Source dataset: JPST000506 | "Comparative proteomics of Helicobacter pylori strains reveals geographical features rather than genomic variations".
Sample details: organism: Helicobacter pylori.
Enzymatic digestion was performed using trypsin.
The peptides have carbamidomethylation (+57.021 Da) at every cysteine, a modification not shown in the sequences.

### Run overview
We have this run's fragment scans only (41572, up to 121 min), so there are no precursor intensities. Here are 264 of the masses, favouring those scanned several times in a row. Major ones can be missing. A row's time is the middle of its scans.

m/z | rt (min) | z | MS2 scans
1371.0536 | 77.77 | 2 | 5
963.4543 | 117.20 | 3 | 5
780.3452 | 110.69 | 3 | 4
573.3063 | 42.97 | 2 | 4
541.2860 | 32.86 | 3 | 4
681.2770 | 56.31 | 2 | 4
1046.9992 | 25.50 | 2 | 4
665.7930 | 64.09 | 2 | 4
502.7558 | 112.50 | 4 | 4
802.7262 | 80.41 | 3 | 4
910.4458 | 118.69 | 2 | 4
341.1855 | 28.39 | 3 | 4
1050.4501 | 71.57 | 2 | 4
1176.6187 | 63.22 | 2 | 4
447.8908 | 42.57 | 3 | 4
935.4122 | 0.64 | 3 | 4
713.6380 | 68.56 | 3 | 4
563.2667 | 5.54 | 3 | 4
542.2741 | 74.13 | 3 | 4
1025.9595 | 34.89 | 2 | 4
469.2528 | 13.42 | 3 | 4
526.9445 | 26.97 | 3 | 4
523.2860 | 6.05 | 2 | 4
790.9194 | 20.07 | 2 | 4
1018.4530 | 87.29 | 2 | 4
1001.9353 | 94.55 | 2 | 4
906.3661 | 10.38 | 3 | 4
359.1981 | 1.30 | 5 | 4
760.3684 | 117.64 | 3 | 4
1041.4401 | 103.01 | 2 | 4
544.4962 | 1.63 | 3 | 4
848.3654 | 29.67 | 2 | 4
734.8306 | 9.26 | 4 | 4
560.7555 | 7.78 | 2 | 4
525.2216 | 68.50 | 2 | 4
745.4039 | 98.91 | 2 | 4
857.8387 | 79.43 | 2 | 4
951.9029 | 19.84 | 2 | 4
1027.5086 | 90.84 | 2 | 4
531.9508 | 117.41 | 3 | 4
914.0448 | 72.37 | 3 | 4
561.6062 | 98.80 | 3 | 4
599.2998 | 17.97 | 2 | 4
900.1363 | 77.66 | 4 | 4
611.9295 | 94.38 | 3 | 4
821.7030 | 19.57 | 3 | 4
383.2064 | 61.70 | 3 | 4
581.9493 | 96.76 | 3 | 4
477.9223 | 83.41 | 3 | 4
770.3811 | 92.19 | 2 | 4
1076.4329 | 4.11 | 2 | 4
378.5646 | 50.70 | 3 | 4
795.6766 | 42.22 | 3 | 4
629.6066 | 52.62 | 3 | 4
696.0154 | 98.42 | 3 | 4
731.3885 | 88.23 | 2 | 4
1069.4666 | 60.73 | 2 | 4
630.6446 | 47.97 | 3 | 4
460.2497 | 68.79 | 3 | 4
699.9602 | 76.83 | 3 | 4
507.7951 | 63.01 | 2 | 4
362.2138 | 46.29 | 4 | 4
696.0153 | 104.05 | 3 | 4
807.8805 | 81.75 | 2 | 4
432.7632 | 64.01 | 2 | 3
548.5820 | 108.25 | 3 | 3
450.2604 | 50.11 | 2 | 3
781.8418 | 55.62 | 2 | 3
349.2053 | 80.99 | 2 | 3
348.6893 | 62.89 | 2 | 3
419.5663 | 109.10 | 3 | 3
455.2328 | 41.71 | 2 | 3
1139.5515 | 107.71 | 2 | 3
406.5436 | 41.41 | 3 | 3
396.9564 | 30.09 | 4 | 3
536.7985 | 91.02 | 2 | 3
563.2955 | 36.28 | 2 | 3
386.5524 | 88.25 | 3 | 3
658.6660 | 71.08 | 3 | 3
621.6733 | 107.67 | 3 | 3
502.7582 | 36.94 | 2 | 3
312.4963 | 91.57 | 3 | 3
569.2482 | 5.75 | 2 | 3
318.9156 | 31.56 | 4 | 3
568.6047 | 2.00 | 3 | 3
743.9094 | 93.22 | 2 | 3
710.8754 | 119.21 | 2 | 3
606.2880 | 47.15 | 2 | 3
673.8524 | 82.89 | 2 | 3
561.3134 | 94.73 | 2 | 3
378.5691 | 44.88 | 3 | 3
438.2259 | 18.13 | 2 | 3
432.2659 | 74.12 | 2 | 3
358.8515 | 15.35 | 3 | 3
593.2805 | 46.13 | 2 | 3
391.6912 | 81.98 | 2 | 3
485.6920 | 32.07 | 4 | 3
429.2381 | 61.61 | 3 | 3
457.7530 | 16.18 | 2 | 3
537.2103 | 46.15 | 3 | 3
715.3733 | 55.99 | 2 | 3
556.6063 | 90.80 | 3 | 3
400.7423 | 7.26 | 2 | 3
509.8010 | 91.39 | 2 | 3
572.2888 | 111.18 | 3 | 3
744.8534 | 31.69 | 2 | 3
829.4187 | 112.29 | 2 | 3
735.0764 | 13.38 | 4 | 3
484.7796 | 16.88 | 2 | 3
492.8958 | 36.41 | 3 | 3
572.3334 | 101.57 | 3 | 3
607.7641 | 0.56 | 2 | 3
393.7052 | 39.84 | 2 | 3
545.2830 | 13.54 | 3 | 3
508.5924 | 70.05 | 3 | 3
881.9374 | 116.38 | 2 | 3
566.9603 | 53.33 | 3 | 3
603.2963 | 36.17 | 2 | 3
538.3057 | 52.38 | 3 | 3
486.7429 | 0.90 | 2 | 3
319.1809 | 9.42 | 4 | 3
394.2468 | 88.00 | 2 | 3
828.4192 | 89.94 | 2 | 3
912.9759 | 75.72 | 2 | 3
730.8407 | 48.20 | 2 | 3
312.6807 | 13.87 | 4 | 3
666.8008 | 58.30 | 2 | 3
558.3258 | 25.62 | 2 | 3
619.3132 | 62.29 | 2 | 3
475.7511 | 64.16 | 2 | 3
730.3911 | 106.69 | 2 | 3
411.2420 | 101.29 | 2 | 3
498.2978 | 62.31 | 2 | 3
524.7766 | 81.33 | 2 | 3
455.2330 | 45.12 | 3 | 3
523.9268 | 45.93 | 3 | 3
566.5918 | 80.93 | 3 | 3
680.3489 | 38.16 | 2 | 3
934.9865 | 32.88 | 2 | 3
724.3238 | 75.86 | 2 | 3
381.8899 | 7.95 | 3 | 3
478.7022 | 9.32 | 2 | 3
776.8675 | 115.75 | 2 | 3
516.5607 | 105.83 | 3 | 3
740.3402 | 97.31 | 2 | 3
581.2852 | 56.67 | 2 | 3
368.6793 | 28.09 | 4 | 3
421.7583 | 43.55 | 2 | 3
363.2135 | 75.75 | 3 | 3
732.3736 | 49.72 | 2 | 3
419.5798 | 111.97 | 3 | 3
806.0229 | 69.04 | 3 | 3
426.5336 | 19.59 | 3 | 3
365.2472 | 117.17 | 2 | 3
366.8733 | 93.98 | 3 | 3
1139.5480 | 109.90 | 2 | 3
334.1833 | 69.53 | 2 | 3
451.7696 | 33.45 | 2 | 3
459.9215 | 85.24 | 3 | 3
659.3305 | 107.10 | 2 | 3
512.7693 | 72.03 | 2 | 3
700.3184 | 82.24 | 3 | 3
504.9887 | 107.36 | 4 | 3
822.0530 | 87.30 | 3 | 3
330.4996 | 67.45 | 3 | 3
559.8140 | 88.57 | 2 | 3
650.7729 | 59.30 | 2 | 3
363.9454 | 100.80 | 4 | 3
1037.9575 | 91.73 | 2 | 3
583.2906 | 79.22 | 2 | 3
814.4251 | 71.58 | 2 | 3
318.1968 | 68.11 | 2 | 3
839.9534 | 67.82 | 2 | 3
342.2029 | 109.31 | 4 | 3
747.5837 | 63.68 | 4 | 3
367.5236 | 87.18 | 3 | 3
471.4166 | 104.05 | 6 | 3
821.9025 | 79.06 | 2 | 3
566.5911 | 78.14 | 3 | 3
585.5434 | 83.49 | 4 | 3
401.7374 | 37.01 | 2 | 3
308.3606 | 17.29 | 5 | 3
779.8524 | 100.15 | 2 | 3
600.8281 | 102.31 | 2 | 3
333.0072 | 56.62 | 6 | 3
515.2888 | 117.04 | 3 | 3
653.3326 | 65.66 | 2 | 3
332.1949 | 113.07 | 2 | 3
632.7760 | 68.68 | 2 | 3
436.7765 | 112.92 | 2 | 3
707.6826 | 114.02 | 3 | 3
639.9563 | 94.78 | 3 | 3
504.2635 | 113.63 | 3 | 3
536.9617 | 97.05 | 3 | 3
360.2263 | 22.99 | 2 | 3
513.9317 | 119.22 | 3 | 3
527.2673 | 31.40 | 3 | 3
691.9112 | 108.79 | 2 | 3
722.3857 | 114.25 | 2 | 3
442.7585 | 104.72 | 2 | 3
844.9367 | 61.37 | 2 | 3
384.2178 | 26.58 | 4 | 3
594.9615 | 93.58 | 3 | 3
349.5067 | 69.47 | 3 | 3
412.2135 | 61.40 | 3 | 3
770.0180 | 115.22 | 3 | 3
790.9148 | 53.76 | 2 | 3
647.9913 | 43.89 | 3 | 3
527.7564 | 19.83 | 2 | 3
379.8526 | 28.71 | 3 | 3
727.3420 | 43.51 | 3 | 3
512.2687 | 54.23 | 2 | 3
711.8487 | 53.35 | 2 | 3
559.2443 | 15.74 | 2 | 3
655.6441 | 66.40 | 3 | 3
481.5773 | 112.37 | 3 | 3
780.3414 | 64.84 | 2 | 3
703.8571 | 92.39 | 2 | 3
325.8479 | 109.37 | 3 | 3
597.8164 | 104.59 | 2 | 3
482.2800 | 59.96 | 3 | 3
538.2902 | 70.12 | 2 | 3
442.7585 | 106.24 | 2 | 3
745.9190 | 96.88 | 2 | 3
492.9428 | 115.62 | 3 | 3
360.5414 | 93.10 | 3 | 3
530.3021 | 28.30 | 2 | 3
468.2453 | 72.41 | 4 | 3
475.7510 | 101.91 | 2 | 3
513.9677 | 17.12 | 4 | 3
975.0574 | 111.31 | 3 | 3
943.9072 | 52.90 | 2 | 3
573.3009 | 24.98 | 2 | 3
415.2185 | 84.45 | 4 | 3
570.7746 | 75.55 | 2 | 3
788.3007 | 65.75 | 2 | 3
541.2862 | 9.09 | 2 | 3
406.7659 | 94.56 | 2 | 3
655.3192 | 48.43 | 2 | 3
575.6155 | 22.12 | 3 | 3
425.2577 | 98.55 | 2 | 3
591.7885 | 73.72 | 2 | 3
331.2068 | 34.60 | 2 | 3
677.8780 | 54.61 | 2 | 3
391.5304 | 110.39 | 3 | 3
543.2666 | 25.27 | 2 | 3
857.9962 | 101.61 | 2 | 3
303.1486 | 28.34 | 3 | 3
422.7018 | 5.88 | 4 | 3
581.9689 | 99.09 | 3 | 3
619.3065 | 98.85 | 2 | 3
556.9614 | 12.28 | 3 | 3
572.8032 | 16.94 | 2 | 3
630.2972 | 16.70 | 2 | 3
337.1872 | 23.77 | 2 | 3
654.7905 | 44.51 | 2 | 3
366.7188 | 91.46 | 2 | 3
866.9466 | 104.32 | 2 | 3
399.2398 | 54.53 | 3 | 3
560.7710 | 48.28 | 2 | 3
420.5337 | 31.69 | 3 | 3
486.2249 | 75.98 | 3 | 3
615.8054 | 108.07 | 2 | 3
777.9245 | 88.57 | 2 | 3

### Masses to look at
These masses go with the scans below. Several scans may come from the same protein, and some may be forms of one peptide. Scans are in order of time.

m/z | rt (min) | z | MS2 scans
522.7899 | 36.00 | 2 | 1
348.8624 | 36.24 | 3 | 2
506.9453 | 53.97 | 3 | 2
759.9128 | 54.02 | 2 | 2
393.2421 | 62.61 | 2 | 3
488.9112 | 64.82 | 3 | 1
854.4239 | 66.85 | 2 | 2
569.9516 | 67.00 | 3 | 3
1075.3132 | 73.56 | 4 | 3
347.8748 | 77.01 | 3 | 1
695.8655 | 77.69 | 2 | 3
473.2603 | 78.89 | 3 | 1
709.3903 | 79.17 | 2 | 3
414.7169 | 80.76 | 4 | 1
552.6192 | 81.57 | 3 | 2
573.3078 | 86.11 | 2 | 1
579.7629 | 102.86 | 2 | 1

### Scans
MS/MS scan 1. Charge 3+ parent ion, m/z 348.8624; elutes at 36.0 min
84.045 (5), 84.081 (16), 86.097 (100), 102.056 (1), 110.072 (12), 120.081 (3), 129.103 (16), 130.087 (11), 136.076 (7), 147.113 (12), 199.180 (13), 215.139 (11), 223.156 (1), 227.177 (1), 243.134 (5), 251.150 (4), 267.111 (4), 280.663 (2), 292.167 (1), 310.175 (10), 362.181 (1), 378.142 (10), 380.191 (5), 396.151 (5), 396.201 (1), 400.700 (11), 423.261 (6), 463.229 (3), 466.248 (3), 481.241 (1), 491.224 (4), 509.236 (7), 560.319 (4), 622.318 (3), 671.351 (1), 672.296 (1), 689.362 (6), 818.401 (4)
Sequence: LLEEHLYK
How sure: uncertain
Alternatives: LLEEHIYK (uncertain)
Annotation, assuming the first:
86.097,imm. L/I
129.103,y1-H2O
84.081,imm. K-NH3
199.180,a2
147.113,y1
110.072,imm. H
215.139,int. LE-CO
400.700,y6-H2O++
130.087,y1-NH3
310.175,y2
378.142,int. EEH-H2O
509.236,int. LEEH
136.076,imm. Y
689.362,y5
423.261,y3
396.151,int. EEH
243.134,int. LE
380.191,int. EHL
84.045,imm. E-H2O
267.111,int. EH
560.319,y4
251.150,int. HL
818.401,y6
466.248,y7++
622.318,b5
280.663,y4++
223.156,int. HL-CO
227.177,b2
292.167,y2-H2O
102.056,imm. E
671.351,y5-H2O
362.181,int. EHL-H2O

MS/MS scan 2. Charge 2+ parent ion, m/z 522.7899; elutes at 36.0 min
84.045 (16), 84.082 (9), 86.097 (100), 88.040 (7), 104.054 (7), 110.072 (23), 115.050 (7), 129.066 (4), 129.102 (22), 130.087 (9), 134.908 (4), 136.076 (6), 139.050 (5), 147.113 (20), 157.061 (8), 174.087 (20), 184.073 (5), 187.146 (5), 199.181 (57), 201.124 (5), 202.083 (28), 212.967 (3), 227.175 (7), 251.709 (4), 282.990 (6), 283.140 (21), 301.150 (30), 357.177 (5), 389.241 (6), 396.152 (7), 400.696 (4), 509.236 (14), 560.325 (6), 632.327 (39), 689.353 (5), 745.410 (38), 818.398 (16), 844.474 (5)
Sequence: LLEEHLYK
How sure: uncertain
Alternatives: LLEEHIYK (uncertain)
Annotation, assuming the first:
86.097,imm. L/I
199.181,a2
110.072,imm. H
129.102,y1-H2O
147.113,y1
818.398,y6
84.045,imm. E-H2O
509.236,int. LEEH
84.082,imm. K-NH3
130.087,y1-NH3
396.152,int. EEH
227.175,b2
136.076,imm. Y
560.325,y4
689.353,y5
400.696,y6-H2O++
Probably co-isolated: NSVLGGEIEK [z=2] - b2 202.083, b3 301.150, y3 389.241, y6 632.327, y7 745.410, y8 844.474

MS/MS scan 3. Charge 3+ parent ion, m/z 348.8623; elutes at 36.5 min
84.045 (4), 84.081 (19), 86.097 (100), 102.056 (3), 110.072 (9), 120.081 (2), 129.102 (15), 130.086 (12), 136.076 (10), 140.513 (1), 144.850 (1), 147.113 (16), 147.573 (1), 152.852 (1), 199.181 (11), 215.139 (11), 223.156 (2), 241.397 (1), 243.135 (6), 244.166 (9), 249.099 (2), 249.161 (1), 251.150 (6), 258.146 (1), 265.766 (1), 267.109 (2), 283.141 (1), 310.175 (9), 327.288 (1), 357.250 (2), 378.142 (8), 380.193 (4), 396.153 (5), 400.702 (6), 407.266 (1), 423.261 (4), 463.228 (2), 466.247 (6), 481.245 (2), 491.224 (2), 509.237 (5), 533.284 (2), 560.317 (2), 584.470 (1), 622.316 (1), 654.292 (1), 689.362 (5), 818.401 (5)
Sequence: LLEEHLYK
How sure: uncertain
Alternatives: LLEEHIYK (uncertain)
Annotation, assuming the first:
86.097,imm. L/I
84.081,imm. K-NH3
147.113,y1
129.102,y1-H2O
130.086,y1-NH3
199.181,a2
215.139,int. LE-CO
136.076,imm. Y
310.175,y2
110.072,imm. H
378.142,int. EEH-H2O
466.247,y7++
400.702,y6-H2O++
251.150,int. HL
243.135,int. LE
689.362,y5
509.237,int. LEEH
396.153,int. EEH
818.401,y6
423.261,y3
84.045,imm. E-H2O
380.193,int. EHL
102.056,imm. E
560.317,y4
249.099,int. EH-H2O
267.109,int. EH
223.156,int. HL-CO
622.316,b5

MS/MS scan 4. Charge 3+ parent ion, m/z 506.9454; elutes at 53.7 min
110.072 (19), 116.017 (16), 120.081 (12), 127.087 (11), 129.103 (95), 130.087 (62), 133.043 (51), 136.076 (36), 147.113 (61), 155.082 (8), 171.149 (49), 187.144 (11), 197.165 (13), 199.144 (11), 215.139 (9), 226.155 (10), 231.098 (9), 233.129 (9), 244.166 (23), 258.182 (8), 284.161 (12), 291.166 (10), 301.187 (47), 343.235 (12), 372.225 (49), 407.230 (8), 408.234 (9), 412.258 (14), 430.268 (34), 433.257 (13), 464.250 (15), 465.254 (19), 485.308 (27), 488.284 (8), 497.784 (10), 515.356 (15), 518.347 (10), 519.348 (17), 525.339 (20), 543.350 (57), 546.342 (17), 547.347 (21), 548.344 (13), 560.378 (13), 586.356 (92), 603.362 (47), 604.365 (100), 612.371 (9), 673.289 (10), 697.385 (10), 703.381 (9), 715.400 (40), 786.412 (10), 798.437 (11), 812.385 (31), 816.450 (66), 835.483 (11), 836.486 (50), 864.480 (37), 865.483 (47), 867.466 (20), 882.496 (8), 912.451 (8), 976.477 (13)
Sequence: KITSICTETIAGPK
How sure: secure
Annotation:
129.103,y1-H2O
586.356,y6
816.450,y8
130.087,y1-NH3
147.113,y1
543.350,b5
133.043,imm. C(cam)
372.225,y4
301.187,y3
715.400,y7
430.268,b4
485.308,y5
244.166,y2
525.339,b5-H2O
464.250,y13+++
515.356,a5
412.258,b4-H2O
976.477,y9
284.161,y3-NH3
343.235,b3
798.437,y8-H2O
187.144,int. IT-CO
127.087,int. GP-CO
786.412,b7-H2O
226.155,y2-H2O
697.385,y7-H2O
215.139,int. IT
231.098,int. TE
703.381,b6
155.082,int. GP

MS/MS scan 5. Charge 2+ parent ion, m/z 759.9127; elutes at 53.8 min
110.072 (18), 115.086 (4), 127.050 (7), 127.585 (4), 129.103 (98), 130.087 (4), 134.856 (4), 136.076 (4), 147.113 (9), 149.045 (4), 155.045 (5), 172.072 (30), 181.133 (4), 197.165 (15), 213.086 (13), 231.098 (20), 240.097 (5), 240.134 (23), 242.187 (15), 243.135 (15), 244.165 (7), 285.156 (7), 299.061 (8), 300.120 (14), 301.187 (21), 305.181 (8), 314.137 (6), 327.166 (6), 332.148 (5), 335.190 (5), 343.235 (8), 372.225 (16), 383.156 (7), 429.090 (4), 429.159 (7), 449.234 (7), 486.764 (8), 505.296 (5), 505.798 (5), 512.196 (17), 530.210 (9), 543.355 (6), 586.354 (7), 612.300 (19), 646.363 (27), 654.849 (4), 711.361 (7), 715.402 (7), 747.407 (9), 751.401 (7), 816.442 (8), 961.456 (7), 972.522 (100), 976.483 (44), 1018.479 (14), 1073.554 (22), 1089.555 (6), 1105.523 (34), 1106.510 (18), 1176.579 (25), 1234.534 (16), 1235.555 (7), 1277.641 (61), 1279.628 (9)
The same neutral mass as scan 4, at another charge and at about the same time. Recurring here: that scan's y1, y2, y3, y4, y6, y7, y8 and y9.
Sequence: KITSICTETIAGPK
How sure: secure
Annotation:
129.103,y1-H2O
1277.641,y12
976.483,y9
1176.579,y11
301.187,y3
372.225,y4
242.187,b2
147.113,y1
816.442,y8
343.235,b3
715.402,y7
586.354,y6
751.401,precursor-NH3++
244.165,y2
314.137,int. TET-H2O
543.355,b5
1089.555,y10
332.148,int. TET
130.087,y1-NH3

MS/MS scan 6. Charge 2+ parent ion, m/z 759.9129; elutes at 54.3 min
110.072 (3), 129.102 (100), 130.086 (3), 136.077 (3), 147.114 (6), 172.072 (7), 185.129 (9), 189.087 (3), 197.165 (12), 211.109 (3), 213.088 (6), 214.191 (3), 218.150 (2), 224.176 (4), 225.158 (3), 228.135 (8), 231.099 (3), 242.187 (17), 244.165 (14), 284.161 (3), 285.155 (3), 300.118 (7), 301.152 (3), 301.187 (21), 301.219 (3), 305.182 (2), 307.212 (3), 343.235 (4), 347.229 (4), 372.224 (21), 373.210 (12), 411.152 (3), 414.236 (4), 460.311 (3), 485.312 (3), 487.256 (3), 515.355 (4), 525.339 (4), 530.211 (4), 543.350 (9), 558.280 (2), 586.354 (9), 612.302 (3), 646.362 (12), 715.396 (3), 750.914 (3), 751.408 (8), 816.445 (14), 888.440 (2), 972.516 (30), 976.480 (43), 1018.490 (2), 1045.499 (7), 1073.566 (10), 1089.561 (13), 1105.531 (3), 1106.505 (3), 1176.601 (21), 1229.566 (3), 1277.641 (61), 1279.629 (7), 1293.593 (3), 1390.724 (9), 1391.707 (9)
The same precursor as scan 5. The peaks in common include that scan's y4, y6, y7, y8, y9, y10, y11 and y12.
Sequence: KITSICTETIAGPK
How sure: secure
Annotation:
129.102,y1-H2O
1277.641,y12
976.480,y9
301.187,y3
1176.601,y11
372.224,y4
242.187,b2
244.165,y2
816.445,y8
1089.561,y10
1390.724,y13
586.354,y6
185.129,int. IA
543.350,b5
751.408,precursor-NH3++
213.088,int. TE-H2O
147.114,y1
343.235,b3
515.355,a5
224.176,b2-H2O
525.339,b5-H2O
715.396,y7
284.161,y3-NH3
214.191,a2
225.158,b2-NH3
130.086,y1-NH3
189.087,int. TS
485.312,y5
231.099,int. TE
750.914,precursor-H2O++

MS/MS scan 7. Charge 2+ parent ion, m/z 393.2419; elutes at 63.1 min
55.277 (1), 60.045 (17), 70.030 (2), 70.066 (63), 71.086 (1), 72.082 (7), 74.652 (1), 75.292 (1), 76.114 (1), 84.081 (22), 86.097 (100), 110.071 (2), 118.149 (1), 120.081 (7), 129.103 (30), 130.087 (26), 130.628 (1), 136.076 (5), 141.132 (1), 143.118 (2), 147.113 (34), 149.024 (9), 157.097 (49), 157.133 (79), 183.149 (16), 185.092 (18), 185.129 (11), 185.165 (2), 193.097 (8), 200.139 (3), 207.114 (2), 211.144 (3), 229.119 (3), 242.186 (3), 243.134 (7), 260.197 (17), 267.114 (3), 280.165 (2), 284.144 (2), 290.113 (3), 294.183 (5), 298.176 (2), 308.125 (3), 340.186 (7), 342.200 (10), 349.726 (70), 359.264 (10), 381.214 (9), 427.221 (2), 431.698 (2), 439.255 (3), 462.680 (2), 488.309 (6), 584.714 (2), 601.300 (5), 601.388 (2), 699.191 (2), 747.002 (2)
Sequence: SPLEVLK
How sure: favoured
Alternatives: SPLEVIK (outside chance)
Annotation, assuming the first:
86.097,imm. L/I
349.726,y6++
70.066,imm. P
157.097,a2
147.113,y1
129.103,y1-H2O
130.087,y1-NH3
84.081,imm. K-NH3
185.092,b2
60.045,a1
260.197,y2
183.149,int. PL-CO
342.200,int. LEV
359.264,y3
340.186,int. PLE
243.134,int. LE
72.082,imm. V
488.309,y4
211.144,int. PL
229.119,int. EV
242.186,y2-H2O
439.255,int. PLEV
427.221,b4
298.176,b3
601.388,y5
280.165,b3-H2O

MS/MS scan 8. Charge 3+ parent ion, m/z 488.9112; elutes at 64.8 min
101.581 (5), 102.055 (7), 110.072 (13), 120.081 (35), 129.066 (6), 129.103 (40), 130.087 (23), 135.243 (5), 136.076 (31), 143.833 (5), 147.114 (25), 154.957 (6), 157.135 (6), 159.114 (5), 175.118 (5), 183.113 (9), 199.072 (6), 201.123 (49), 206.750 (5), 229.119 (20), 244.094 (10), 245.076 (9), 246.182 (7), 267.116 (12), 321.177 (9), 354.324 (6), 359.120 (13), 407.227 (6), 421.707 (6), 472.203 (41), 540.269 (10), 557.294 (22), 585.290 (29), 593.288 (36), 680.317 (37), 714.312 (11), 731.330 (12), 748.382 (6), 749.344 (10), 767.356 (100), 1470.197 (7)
Sequence: LDENLLSSGSQSSK
How sure: secure
Annotation:
767.356,y8
201.123,a2
472.203,b4
129.103,y1-H2O
680.317,y7
593.288,y6
585.290,b5
147.114,y1
130.087,y1-NH3
557.294,a5
229.119,b2
359.120,int. DEN
749.344,y8-H2O
244.094,int. EN
321.177,y3
245.076,int. DE
102.055,imm. E

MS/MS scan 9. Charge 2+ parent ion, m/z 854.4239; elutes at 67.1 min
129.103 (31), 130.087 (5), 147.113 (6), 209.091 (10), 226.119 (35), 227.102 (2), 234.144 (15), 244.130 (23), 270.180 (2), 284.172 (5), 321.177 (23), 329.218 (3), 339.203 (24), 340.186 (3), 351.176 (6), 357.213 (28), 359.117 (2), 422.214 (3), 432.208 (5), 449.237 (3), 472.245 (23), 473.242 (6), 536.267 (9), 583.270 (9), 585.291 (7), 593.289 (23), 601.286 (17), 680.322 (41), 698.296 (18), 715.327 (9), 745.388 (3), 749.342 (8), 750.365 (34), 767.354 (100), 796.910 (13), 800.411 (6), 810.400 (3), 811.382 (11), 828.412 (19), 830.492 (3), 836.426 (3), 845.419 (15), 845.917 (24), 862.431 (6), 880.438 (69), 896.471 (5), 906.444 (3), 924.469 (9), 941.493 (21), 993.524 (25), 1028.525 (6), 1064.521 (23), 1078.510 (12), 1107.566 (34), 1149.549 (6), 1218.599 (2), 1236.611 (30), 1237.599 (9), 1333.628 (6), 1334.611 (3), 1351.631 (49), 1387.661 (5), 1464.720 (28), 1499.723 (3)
Relative to scan 8, the neutral mass is about 243.12 Da heavier. Shared peaks include that scan's y1, y3, y6, y7 and y8. Shifted by that mass: scan 8's b2 to 472.245 (b4 here), b4 to 715.327 (b6 here), b5 to 828.412 (b7 here).
Sequence: DKLDENLLSSGSQSSK
How sure: secure
Annotation:
767.354,y8
880.438,y9
1351.631,y13
680.322,y7
226.119,b2-H2O
1107.566,y11
129.103,y1-H2O
1236.611,y12
1464.720,y14
357.213,b3
993.524,y10
845.917,precursor-NH3++
339.203,b3-H2O
593.289,y6
244.130,b2
321.177,y3
472.245,b4
941.493,b8
828.412,b7
698.296,b6-NH3
601.286,b5
234.144,y2
845.419,precursor-H2O++
796.910,y15++
811.382,b7-NH3
583.270,b5-H2O
715.327,b6
536.267,y5
924.469,b8-NH3
749.342,y8-H2O
147.113,y1
1028.525,b9
800.411,a7
862.431,y9-H2O
1333.628,y13-H2O
1387.661,b13
130.087,y1-NH3
432.208,y4-NH3
449.237,y4
810.400,b7-H2O
340.186,b3-NH3
329.218,a3
1334.611,y13-NH3
1218.599,y12-H2O
227.102,b2-NH3

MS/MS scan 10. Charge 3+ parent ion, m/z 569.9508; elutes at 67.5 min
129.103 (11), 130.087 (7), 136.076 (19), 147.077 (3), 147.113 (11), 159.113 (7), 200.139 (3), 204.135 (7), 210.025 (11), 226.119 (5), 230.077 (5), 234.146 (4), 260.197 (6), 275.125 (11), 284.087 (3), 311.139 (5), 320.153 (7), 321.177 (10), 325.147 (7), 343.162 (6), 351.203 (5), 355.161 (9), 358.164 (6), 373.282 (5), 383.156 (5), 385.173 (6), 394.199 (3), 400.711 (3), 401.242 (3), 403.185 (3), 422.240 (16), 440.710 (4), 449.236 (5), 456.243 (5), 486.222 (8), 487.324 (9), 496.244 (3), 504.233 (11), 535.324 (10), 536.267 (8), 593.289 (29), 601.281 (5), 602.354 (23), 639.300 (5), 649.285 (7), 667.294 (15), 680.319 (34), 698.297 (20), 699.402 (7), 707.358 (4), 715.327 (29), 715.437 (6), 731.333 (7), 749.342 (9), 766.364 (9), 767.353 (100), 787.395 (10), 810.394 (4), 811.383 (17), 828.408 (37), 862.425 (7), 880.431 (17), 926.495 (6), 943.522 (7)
The same neutral mass as scan 9, at another charge and at about the same time. The peaks in common include scan 9's y2, y3, y4, y5, y6, y7, y8 and y9.
Sequence: DKLDENLLSSGSQSSK
How sure: secure
Annotation:
767.353,y8
828.408,b7
680.319,y7
715.327,b6
593.289,y6
698.297,b6-NH3
880.431,y9
811.383,b7-NH3
129.103,y1-H2O
147.113,y1
321.177,y3
749.342,y8-H2O
536.267,y5
862.425,y9-H2O
130.087,y1-NH3
358.164,b6++
226.119,b2-H2O
601.281,b5
449.236,y4
234.146,y2
810.394,b7-H2O
401.242,int. LLSS
Probably co-isolated: HHQTYVDNLNNLIK [z=3] - y2 260.197, b2 275.125, y3 373.282, b3 403.185, y4 487.324, b4 504.233, b5 667.294, b6 766.364, y8 943.522

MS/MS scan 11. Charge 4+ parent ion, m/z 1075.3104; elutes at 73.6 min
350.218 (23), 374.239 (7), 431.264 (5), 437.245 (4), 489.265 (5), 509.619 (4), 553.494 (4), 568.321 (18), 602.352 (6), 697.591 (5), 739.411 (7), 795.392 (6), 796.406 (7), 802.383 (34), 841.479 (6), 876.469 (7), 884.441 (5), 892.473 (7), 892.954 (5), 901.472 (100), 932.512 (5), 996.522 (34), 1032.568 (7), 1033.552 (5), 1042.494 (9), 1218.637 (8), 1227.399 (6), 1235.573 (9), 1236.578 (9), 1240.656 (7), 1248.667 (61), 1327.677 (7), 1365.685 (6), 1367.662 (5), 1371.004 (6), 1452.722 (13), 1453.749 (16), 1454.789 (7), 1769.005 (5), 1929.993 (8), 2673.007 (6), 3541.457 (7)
Sequence: unknown

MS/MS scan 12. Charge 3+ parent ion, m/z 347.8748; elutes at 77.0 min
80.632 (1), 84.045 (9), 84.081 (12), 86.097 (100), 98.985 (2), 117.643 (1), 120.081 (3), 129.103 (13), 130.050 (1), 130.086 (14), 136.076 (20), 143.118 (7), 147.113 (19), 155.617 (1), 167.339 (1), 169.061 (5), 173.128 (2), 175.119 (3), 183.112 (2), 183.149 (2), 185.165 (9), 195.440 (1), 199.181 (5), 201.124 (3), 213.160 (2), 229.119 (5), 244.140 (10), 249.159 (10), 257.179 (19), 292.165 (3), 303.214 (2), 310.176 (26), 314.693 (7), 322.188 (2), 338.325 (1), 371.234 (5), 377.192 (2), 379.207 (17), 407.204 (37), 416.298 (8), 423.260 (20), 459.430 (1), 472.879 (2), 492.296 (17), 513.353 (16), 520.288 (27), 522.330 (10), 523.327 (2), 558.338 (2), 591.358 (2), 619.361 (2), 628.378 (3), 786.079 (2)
Sequence: RSYLVLYK
How sure: secure
Annotation:
86.097,imm. L/I
407.204,b3
520.288,b4
310.176,y2
136.076,imm. Y
423.260,y3
147.113,y1
492.296,a4
379.207,a3
130.086,y1-NH3
129.103,y1-H2O
84.081,imm. K-NH3
244.140,b2
522.330,y4
185.165,int. LV-CO
292.165,y2-H2O
213.160,int. LV
619.361,b5
591.358,a5

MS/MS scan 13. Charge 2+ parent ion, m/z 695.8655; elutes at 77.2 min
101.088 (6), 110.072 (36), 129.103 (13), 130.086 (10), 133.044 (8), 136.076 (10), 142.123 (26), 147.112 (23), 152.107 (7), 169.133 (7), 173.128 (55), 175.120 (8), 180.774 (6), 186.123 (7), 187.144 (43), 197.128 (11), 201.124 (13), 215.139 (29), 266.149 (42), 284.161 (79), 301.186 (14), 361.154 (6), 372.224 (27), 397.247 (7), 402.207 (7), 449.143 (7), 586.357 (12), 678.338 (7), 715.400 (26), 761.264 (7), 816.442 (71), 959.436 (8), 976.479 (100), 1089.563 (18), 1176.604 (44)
Compared with scan 5, this peptide measures about 128.09 Da lighter. Recurring here: that scan's y3, y4, y6, y7, y8, y9, y10 and y11. Shifted by that mass: scan 5's b3 to 215.139 (b2 here).
Sequence: ITSICTETIAGPK
How sure: secure
Annotation:
976.479,y9
284.161,b3-H2O
816.442,y8
173.128,int. SI-CO
1176.604,y11
187.144,a2
215.139,b2
372.224,y4
715.400,y7
147.112,y1
1089.563,y10
301.186,y3
201.124,int. SI
129.103,y1-H2O
586.357,y6
197.128,b2-H2O
130.086,y1-NH3
133.044,imm. C(cam)
397.247,b4-H2O
361.154,int. SIC

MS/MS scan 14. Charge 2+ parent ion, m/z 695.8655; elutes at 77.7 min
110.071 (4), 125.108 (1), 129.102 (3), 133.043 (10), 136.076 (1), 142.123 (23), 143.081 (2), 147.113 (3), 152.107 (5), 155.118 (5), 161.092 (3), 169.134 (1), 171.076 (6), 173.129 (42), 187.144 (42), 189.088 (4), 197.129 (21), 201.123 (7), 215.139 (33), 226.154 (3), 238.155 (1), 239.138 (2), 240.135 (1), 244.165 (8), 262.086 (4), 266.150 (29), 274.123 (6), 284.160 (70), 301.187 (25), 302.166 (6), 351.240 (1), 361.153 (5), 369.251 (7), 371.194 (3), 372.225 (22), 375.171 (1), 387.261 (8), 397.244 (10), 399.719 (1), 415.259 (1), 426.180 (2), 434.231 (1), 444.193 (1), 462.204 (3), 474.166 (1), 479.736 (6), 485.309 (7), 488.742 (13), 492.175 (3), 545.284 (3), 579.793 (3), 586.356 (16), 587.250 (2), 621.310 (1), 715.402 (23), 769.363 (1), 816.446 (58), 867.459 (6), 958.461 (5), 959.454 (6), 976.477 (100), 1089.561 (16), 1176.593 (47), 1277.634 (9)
Same precursor as scan 13. Recurring here: that scan's y3, y4, y6, y7, y8, y9, y10 and y11.
Sequence: ITSICTETIAGPK
How sure: secure
Annotation:
976.477,y9
284.160,b3-H2O
816.446,y8
1176.593,y11
173.129,int. SI-CO
187.144,a2
215.139,b2
301.187,y3
715.402,y7
372.225,y4
197.129,b2-H2O
1089.561,y10
586.356,y6
488.742,y9++
133.043,imm. C(cam)
397.244,b4-H2O
1277.634,y12
244.165,y2
387.261,a4
201.123,int. SI
485.309,y5
274.123,int. IC
959.454,y9-NH3
479.736,y9-H2O++
171.076,int. TS-H2O
361.153,int. SIC
958.461,y9-H2O
189.088,int. TS
262.086,int. CT
161.092,int. TS-CO
545.284,y10++
129.102,y1-H2O
579.793,y11-H2O++
462.204,int. TSIC
492.175,int. CTET
147.113,y1
226.154,y2-H2O
415.259,b4
399.719,y8-H2O++
375.171,int. ICT

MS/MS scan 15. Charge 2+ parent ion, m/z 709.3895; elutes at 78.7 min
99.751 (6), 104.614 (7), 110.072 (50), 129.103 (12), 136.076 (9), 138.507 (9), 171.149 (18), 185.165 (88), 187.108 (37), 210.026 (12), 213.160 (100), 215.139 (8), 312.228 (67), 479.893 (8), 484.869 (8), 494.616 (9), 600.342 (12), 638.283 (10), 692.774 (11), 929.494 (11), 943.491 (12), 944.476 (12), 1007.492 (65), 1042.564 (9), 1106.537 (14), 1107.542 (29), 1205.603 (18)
Sequence: IVVVGGGVVGM[Oxidation]ESAK
How sure: probable
Annotation:
213.160,b2
185.165,a2
312.228,b3
1007.492,y11
1205.603,y13
1106.537,y12
943.491,y11-CH4SO
129.103,y1-H2O
638.283,y6

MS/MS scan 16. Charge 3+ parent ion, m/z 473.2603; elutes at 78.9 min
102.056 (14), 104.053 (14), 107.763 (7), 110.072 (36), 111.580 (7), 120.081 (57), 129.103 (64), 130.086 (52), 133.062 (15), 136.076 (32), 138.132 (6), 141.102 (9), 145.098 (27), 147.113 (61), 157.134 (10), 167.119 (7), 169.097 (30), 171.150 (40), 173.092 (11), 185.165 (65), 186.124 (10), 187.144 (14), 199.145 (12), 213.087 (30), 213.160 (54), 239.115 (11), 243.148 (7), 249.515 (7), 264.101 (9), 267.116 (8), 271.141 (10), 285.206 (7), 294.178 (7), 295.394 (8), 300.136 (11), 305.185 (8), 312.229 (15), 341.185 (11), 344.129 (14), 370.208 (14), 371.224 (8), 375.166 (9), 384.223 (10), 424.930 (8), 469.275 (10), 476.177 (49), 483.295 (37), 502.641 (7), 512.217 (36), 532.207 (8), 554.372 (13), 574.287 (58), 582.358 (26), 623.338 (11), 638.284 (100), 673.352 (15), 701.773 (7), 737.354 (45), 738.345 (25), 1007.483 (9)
The same neutral mass as scan 15, in a different charge state and at about the same time. The peaks in common include that scan's b2, b3, y6 and y11.
Sequence: IVVVGGGVVGM[Oxidation]ESAK
How sure: secure
Annotation:
638.284,y6
185.165,a2
129.103,y1-H2O
147.113,y1
574.287,y6-CH4SO
213.160,b2
130.086,y1-NH3
737.354,y7
582.358,b7
312.229,b3
673.352,y7-CH4SO
104.053,imm. M
102.056,imm. E
271.141,int. VGGG
1007.483,y11
305.185,y3

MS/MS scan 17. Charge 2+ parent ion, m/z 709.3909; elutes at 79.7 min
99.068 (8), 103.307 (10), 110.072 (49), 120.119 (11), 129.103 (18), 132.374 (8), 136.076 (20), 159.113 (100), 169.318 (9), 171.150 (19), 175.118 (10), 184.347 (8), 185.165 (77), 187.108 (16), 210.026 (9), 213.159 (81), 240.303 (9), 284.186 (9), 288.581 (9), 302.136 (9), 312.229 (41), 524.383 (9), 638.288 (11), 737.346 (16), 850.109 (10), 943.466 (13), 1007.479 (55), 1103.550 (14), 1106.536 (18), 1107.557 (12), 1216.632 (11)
The same precursor as scan 15. Shared peaks include that scan's b2, b3, y6, y11 and y12.
Sequence: IVVVGGGVVGM[Oxidation]ESAK
How sure: probable
Annotation:
213.159,b2
185.165,a2
1007.479,y11
312.229,b3
1106.536,y12
129.103,y1-H2O
737.346,y7
638.288,y6

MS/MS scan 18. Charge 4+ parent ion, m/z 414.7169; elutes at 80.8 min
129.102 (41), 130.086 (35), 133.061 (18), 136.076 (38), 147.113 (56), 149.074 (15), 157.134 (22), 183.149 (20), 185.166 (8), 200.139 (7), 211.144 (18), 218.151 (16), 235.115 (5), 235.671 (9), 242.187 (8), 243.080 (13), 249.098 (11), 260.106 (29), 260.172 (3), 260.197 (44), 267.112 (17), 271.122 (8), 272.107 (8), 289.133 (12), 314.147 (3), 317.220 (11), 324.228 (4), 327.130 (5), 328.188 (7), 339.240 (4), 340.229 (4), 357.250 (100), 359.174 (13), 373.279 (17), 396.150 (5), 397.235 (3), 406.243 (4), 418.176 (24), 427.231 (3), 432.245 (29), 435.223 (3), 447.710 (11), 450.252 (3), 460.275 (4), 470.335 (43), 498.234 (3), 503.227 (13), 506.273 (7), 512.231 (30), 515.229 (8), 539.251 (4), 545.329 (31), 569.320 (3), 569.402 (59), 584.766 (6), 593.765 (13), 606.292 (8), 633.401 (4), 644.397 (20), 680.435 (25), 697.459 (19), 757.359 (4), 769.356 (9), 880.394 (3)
Sequence: CKEPLEHEYPLLK
How sure: secure
Annotation:
147.113,y1
260.197,y2
470.335,y4
129.102,y1-H2O
136.076,imm. Y
130.086,y1-NH3
512.231,b8++
418.176,b3
373.279,y3
503.227,b8-H2O++
593.765,b9++
289.133,b2
447.710,b7++
769.356,int. PLEHEY
235.671,y4++
242.187,y2-H2O
272.107,b2-NH3
515.229,b4
606.292,int. PLEHE
271.122,b2-H2O
396.150,int. EHE
633.401,y5
324.228,int. PLL
757.359,b6
450.252,y7++

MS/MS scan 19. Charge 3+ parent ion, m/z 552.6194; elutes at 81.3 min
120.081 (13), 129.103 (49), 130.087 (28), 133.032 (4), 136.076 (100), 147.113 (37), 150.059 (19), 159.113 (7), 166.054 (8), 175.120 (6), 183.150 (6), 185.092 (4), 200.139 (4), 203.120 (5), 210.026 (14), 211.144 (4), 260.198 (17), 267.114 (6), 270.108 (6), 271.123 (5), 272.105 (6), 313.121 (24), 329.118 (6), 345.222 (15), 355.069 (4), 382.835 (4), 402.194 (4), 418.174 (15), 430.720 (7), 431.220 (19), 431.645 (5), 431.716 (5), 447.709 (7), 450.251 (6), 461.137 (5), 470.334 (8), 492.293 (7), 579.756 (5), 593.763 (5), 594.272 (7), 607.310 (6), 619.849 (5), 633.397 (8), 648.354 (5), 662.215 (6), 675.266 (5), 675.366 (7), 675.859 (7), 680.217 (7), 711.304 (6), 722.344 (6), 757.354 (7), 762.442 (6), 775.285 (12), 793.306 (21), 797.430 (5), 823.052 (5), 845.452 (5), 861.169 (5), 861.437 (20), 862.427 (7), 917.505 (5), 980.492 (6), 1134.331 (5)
The same neutral mass as scan 18, in a different charge state. Shared peaks include that scan's b6, b7++, b9++, y1, y2, y4, y5 and y7++.
Sequence: CKEPLEHEYPLLK
How sure: secure
Annotation:
136.076,imm. Y
129.103,y1-H2O
147.113,y1
130.087,y1-NH3
260.198,y2
418.174,b3
470.334,y4
633.397,y5
675.859,y11-NH3++
447.709,b7++
757.354,b6
675.366,y11-H2O++
762.442,y6
183.150,int. PL-CO
450.251,y7++
272.105,b2-NH3
271.123,b2-H2O
619.849,y10++
593.763,b9++
211.144,int. PL

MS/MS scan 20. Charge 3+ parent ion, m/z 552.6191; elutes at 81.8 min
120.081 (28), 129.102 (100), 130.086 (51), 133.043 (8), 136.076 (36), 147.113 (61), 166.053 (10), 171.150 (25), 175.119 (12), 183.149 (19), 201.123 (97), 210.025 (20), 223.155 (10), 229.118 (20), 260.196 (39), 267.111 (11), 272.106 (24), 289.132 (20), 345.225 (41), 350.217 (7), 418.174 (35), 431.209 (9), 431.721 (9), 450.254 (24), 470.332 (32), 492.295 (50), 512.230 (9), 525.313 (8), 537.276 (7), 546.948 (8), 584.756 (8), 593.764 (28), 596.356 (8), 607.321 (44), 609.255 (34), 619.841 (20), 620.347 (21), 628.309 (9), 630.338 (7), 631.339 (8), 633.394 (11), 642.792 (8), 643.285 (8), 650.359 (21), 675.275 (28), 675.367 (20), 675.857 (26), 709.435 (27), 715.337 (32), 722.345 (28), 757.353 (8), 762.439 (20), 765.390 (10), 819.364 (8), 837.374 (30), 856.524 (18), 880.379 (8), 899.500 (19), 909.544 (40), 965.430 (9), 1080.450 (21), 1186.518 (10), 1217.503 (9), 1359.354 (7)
The same precursor as scan 19. Recurring here: scan 19's b9++, y1, y2, y4, y5, y6, y7++ and y10++.
Sequence: CKEPLEHEYPLLK
How sure: secure
Annotation:
129.102,y1-H2O
147.113,y1
130.086,y1-NH3
260.196,y2
136.076,imm. Y
418.174,b3
470.332,y4
593.764,b9++
272.106,b2-NH3
450.254,y7++
620.347,y10++ 13C
289.132,b2
762.439,y6
619.841,y10++
899.500,y7
633.394,y5
1186.518,b9
628.309,b5
512.230,b8++
546.948,precursor-NH3+++
133.043,a1
757.353,b6
584.756,b9-H2O++

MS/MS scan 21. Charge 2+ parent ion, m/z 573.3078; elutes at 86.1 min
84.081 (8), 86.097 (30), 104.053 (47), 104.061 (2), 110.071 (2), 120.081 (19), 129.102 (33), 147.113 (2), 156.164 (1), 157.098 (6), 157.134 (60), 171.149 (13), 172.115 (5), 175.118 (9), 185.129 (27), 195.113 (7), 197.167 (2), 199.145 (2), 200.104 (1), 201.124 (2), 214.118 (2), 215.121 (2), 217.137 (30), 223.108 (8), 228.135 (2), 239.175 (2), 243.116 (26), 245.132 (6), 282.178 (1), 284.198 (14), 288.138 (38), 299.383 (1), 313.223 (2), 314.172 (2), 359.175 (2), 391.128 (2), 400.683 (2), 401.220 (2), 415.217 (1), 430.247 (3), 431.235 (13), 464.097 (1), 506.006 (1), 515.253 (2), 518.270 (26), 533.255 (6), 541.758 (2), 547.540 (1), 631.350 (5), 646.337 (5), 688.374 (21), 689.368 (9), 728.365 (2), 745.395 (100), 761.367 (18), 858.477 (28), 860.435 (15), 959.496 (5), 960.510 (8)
Sequence: GVMLGGLSGAQR
How sure: secure
Annotation:
745.395,y8
104.053,imm. M
288.138,b3
129.102,a2
86.097,imm. L/I
217.137,int. ML-CO
858.477,y9
518.270,y5
688.374,y7
431.235,y4
175.118,y1
157.098,b2
245.132,int. ML
631.350,y6
728.365,y8-NH3
401.220,b4
359.175,int. MLGG
228.135,int. LGG
201.124,int. LS
200.104,int. AQ
Probably co-isolated: AIVVDIEQEK [z=2] - y1 147.113, b2 185.129, b3 284.198, y4 533.255, y5 646.337, y6 761.367, y7 860.435

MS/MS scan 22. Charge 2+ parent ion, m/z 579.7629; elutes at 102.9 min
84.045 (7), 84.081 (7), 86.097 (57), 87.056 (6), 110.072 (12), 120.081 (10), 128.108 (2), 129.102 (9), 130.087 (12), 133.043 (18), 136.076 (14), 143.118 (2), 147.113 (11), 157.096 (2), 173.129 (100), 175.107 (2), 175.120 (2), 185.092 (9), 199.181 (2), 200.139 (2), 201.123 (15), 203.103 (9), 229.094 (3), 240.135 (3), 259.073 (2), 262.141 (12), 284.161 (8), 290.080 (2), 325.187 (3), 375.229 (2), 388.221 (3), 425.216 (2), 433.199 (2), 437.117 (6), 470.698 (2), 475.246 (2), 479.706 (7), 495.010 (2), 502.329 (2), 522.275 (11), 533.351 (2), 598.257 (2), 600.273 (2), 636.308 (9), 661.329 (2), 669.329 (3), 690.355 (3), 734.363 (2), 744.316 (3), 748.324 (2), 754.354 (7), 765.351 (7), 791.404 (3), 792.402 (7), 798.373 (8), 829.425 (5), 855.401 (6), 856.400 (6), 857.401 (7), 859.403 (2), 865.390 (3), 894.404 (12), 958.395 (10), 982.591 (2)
Sequence: SLCEM[Oxidation]FIDK
How sure: secure
Annotation:
173.129,a2
86.097,imm. L/I
133.043,imm. C(cam)
201.123,b2
130.087,y1-NH3
262.141,y2
894.404,y7-CH4SO
147.113,y1
120.081,imm. F
958.395,y7
129.102,y1-H2O
798.373,y6
479.706,y7++
84.045,imm. E-H2O
84.081,imm. K-NH3
437.117,int. CEM[Oxidation]
669.329,y5
375.229,y3
290.080,int. CE
470.698,y7-H2O++

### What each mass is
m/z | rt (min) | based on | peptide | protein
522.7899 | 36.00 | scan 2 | LLEEHLYK (I or L uncertain) | a variant or close relative of trhP
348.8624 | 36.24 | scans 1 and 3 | LLEEHLYK (I or L uncertain) | a variant or close relative of trhP
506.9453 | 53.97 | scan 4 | KITSICTETIAGPK | Alanine dehydrogenase 1 (A0AB36KHG9)
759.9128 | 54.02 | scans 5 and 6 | KITSICTETIAGPK | Alanine dehydrogenase 1 (A0AB36KHG9)
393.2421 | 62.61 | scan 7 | SPLEVLK (I or L uncertain) | Alanine dehydrogenase 1 (A0AB36KHG9)
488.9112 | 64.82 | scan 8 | LDENLLSSGSQSSK | Thioredoxin fold domain-containing protein (A0ABD7CDU5)
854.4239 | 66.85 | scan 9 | DKLDENLLSSGSQSSK | Thioredoxin fold domain-containing protein (A0ABD7CDU5)
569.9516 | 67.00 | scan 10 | DKLDENLLSSGSQSSK | Thioredoxin fold domain-containing protein (A0ABD7CDU5)
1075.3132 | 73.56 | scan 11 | not assigned | -
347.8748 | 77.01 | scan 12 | RSYLVLYK | trhP
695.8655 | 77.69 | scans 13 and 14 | ITSICTETIAGPK | Alanine dehydrogenase 1 (A0AB36KHG9)
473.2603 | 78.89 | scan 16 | IVVVGGGVVGM[Oxidation]ESAK | Alanine dehydrogenase 1 (A0AB36KHG9)
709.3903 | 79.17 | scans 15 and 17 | IVVVGGGVVGM[Oxidation]ESAK | Alanine dehydrogenase 1 (A0AB36KHG9)
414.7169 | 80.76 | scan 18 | CKEPLEHEYPLLK | Alanine dehydrogenase 1 (A0AB36KHG9)
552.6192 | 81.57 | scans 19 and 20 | CKEPLEHEYPLLK | Alanine dehydrogenase 1 (A0AB36KHG9)
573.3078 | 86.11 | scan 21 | GVMLGGLSGAQR | Alanine dehydrogenase 1 (A0AB36KHG9)
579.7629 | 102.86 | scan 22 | SLCEM[Oxidation]FIDK | Alanine dehydrogenase 1 (A0AB36KHG9)

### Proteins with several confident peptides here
- Scans 1, 2, 3 and 12: 2 peptides of tRNA hydroxylation protein P (trhP, P56113) or of its close relatives.
- Scans 4, 5, 6, 7, 13, 14, 15, 16, 17, 18, 19, 20, 21 and 22: 7 peptides of Alanine dehydrogenase 1 (B0X41_01790, A0AB36KHG9). These scans cover residues 72-84, 100-122, 160-171, 174-188 and 372-378 of its 380 residues.
- Scans 8, 9 and 10: 2 peptides of Thioredoxin fold domain-containing protein (HGK51_05095, A0ABD7CDU5). These scans cover residues 31-46 of its 223 residues.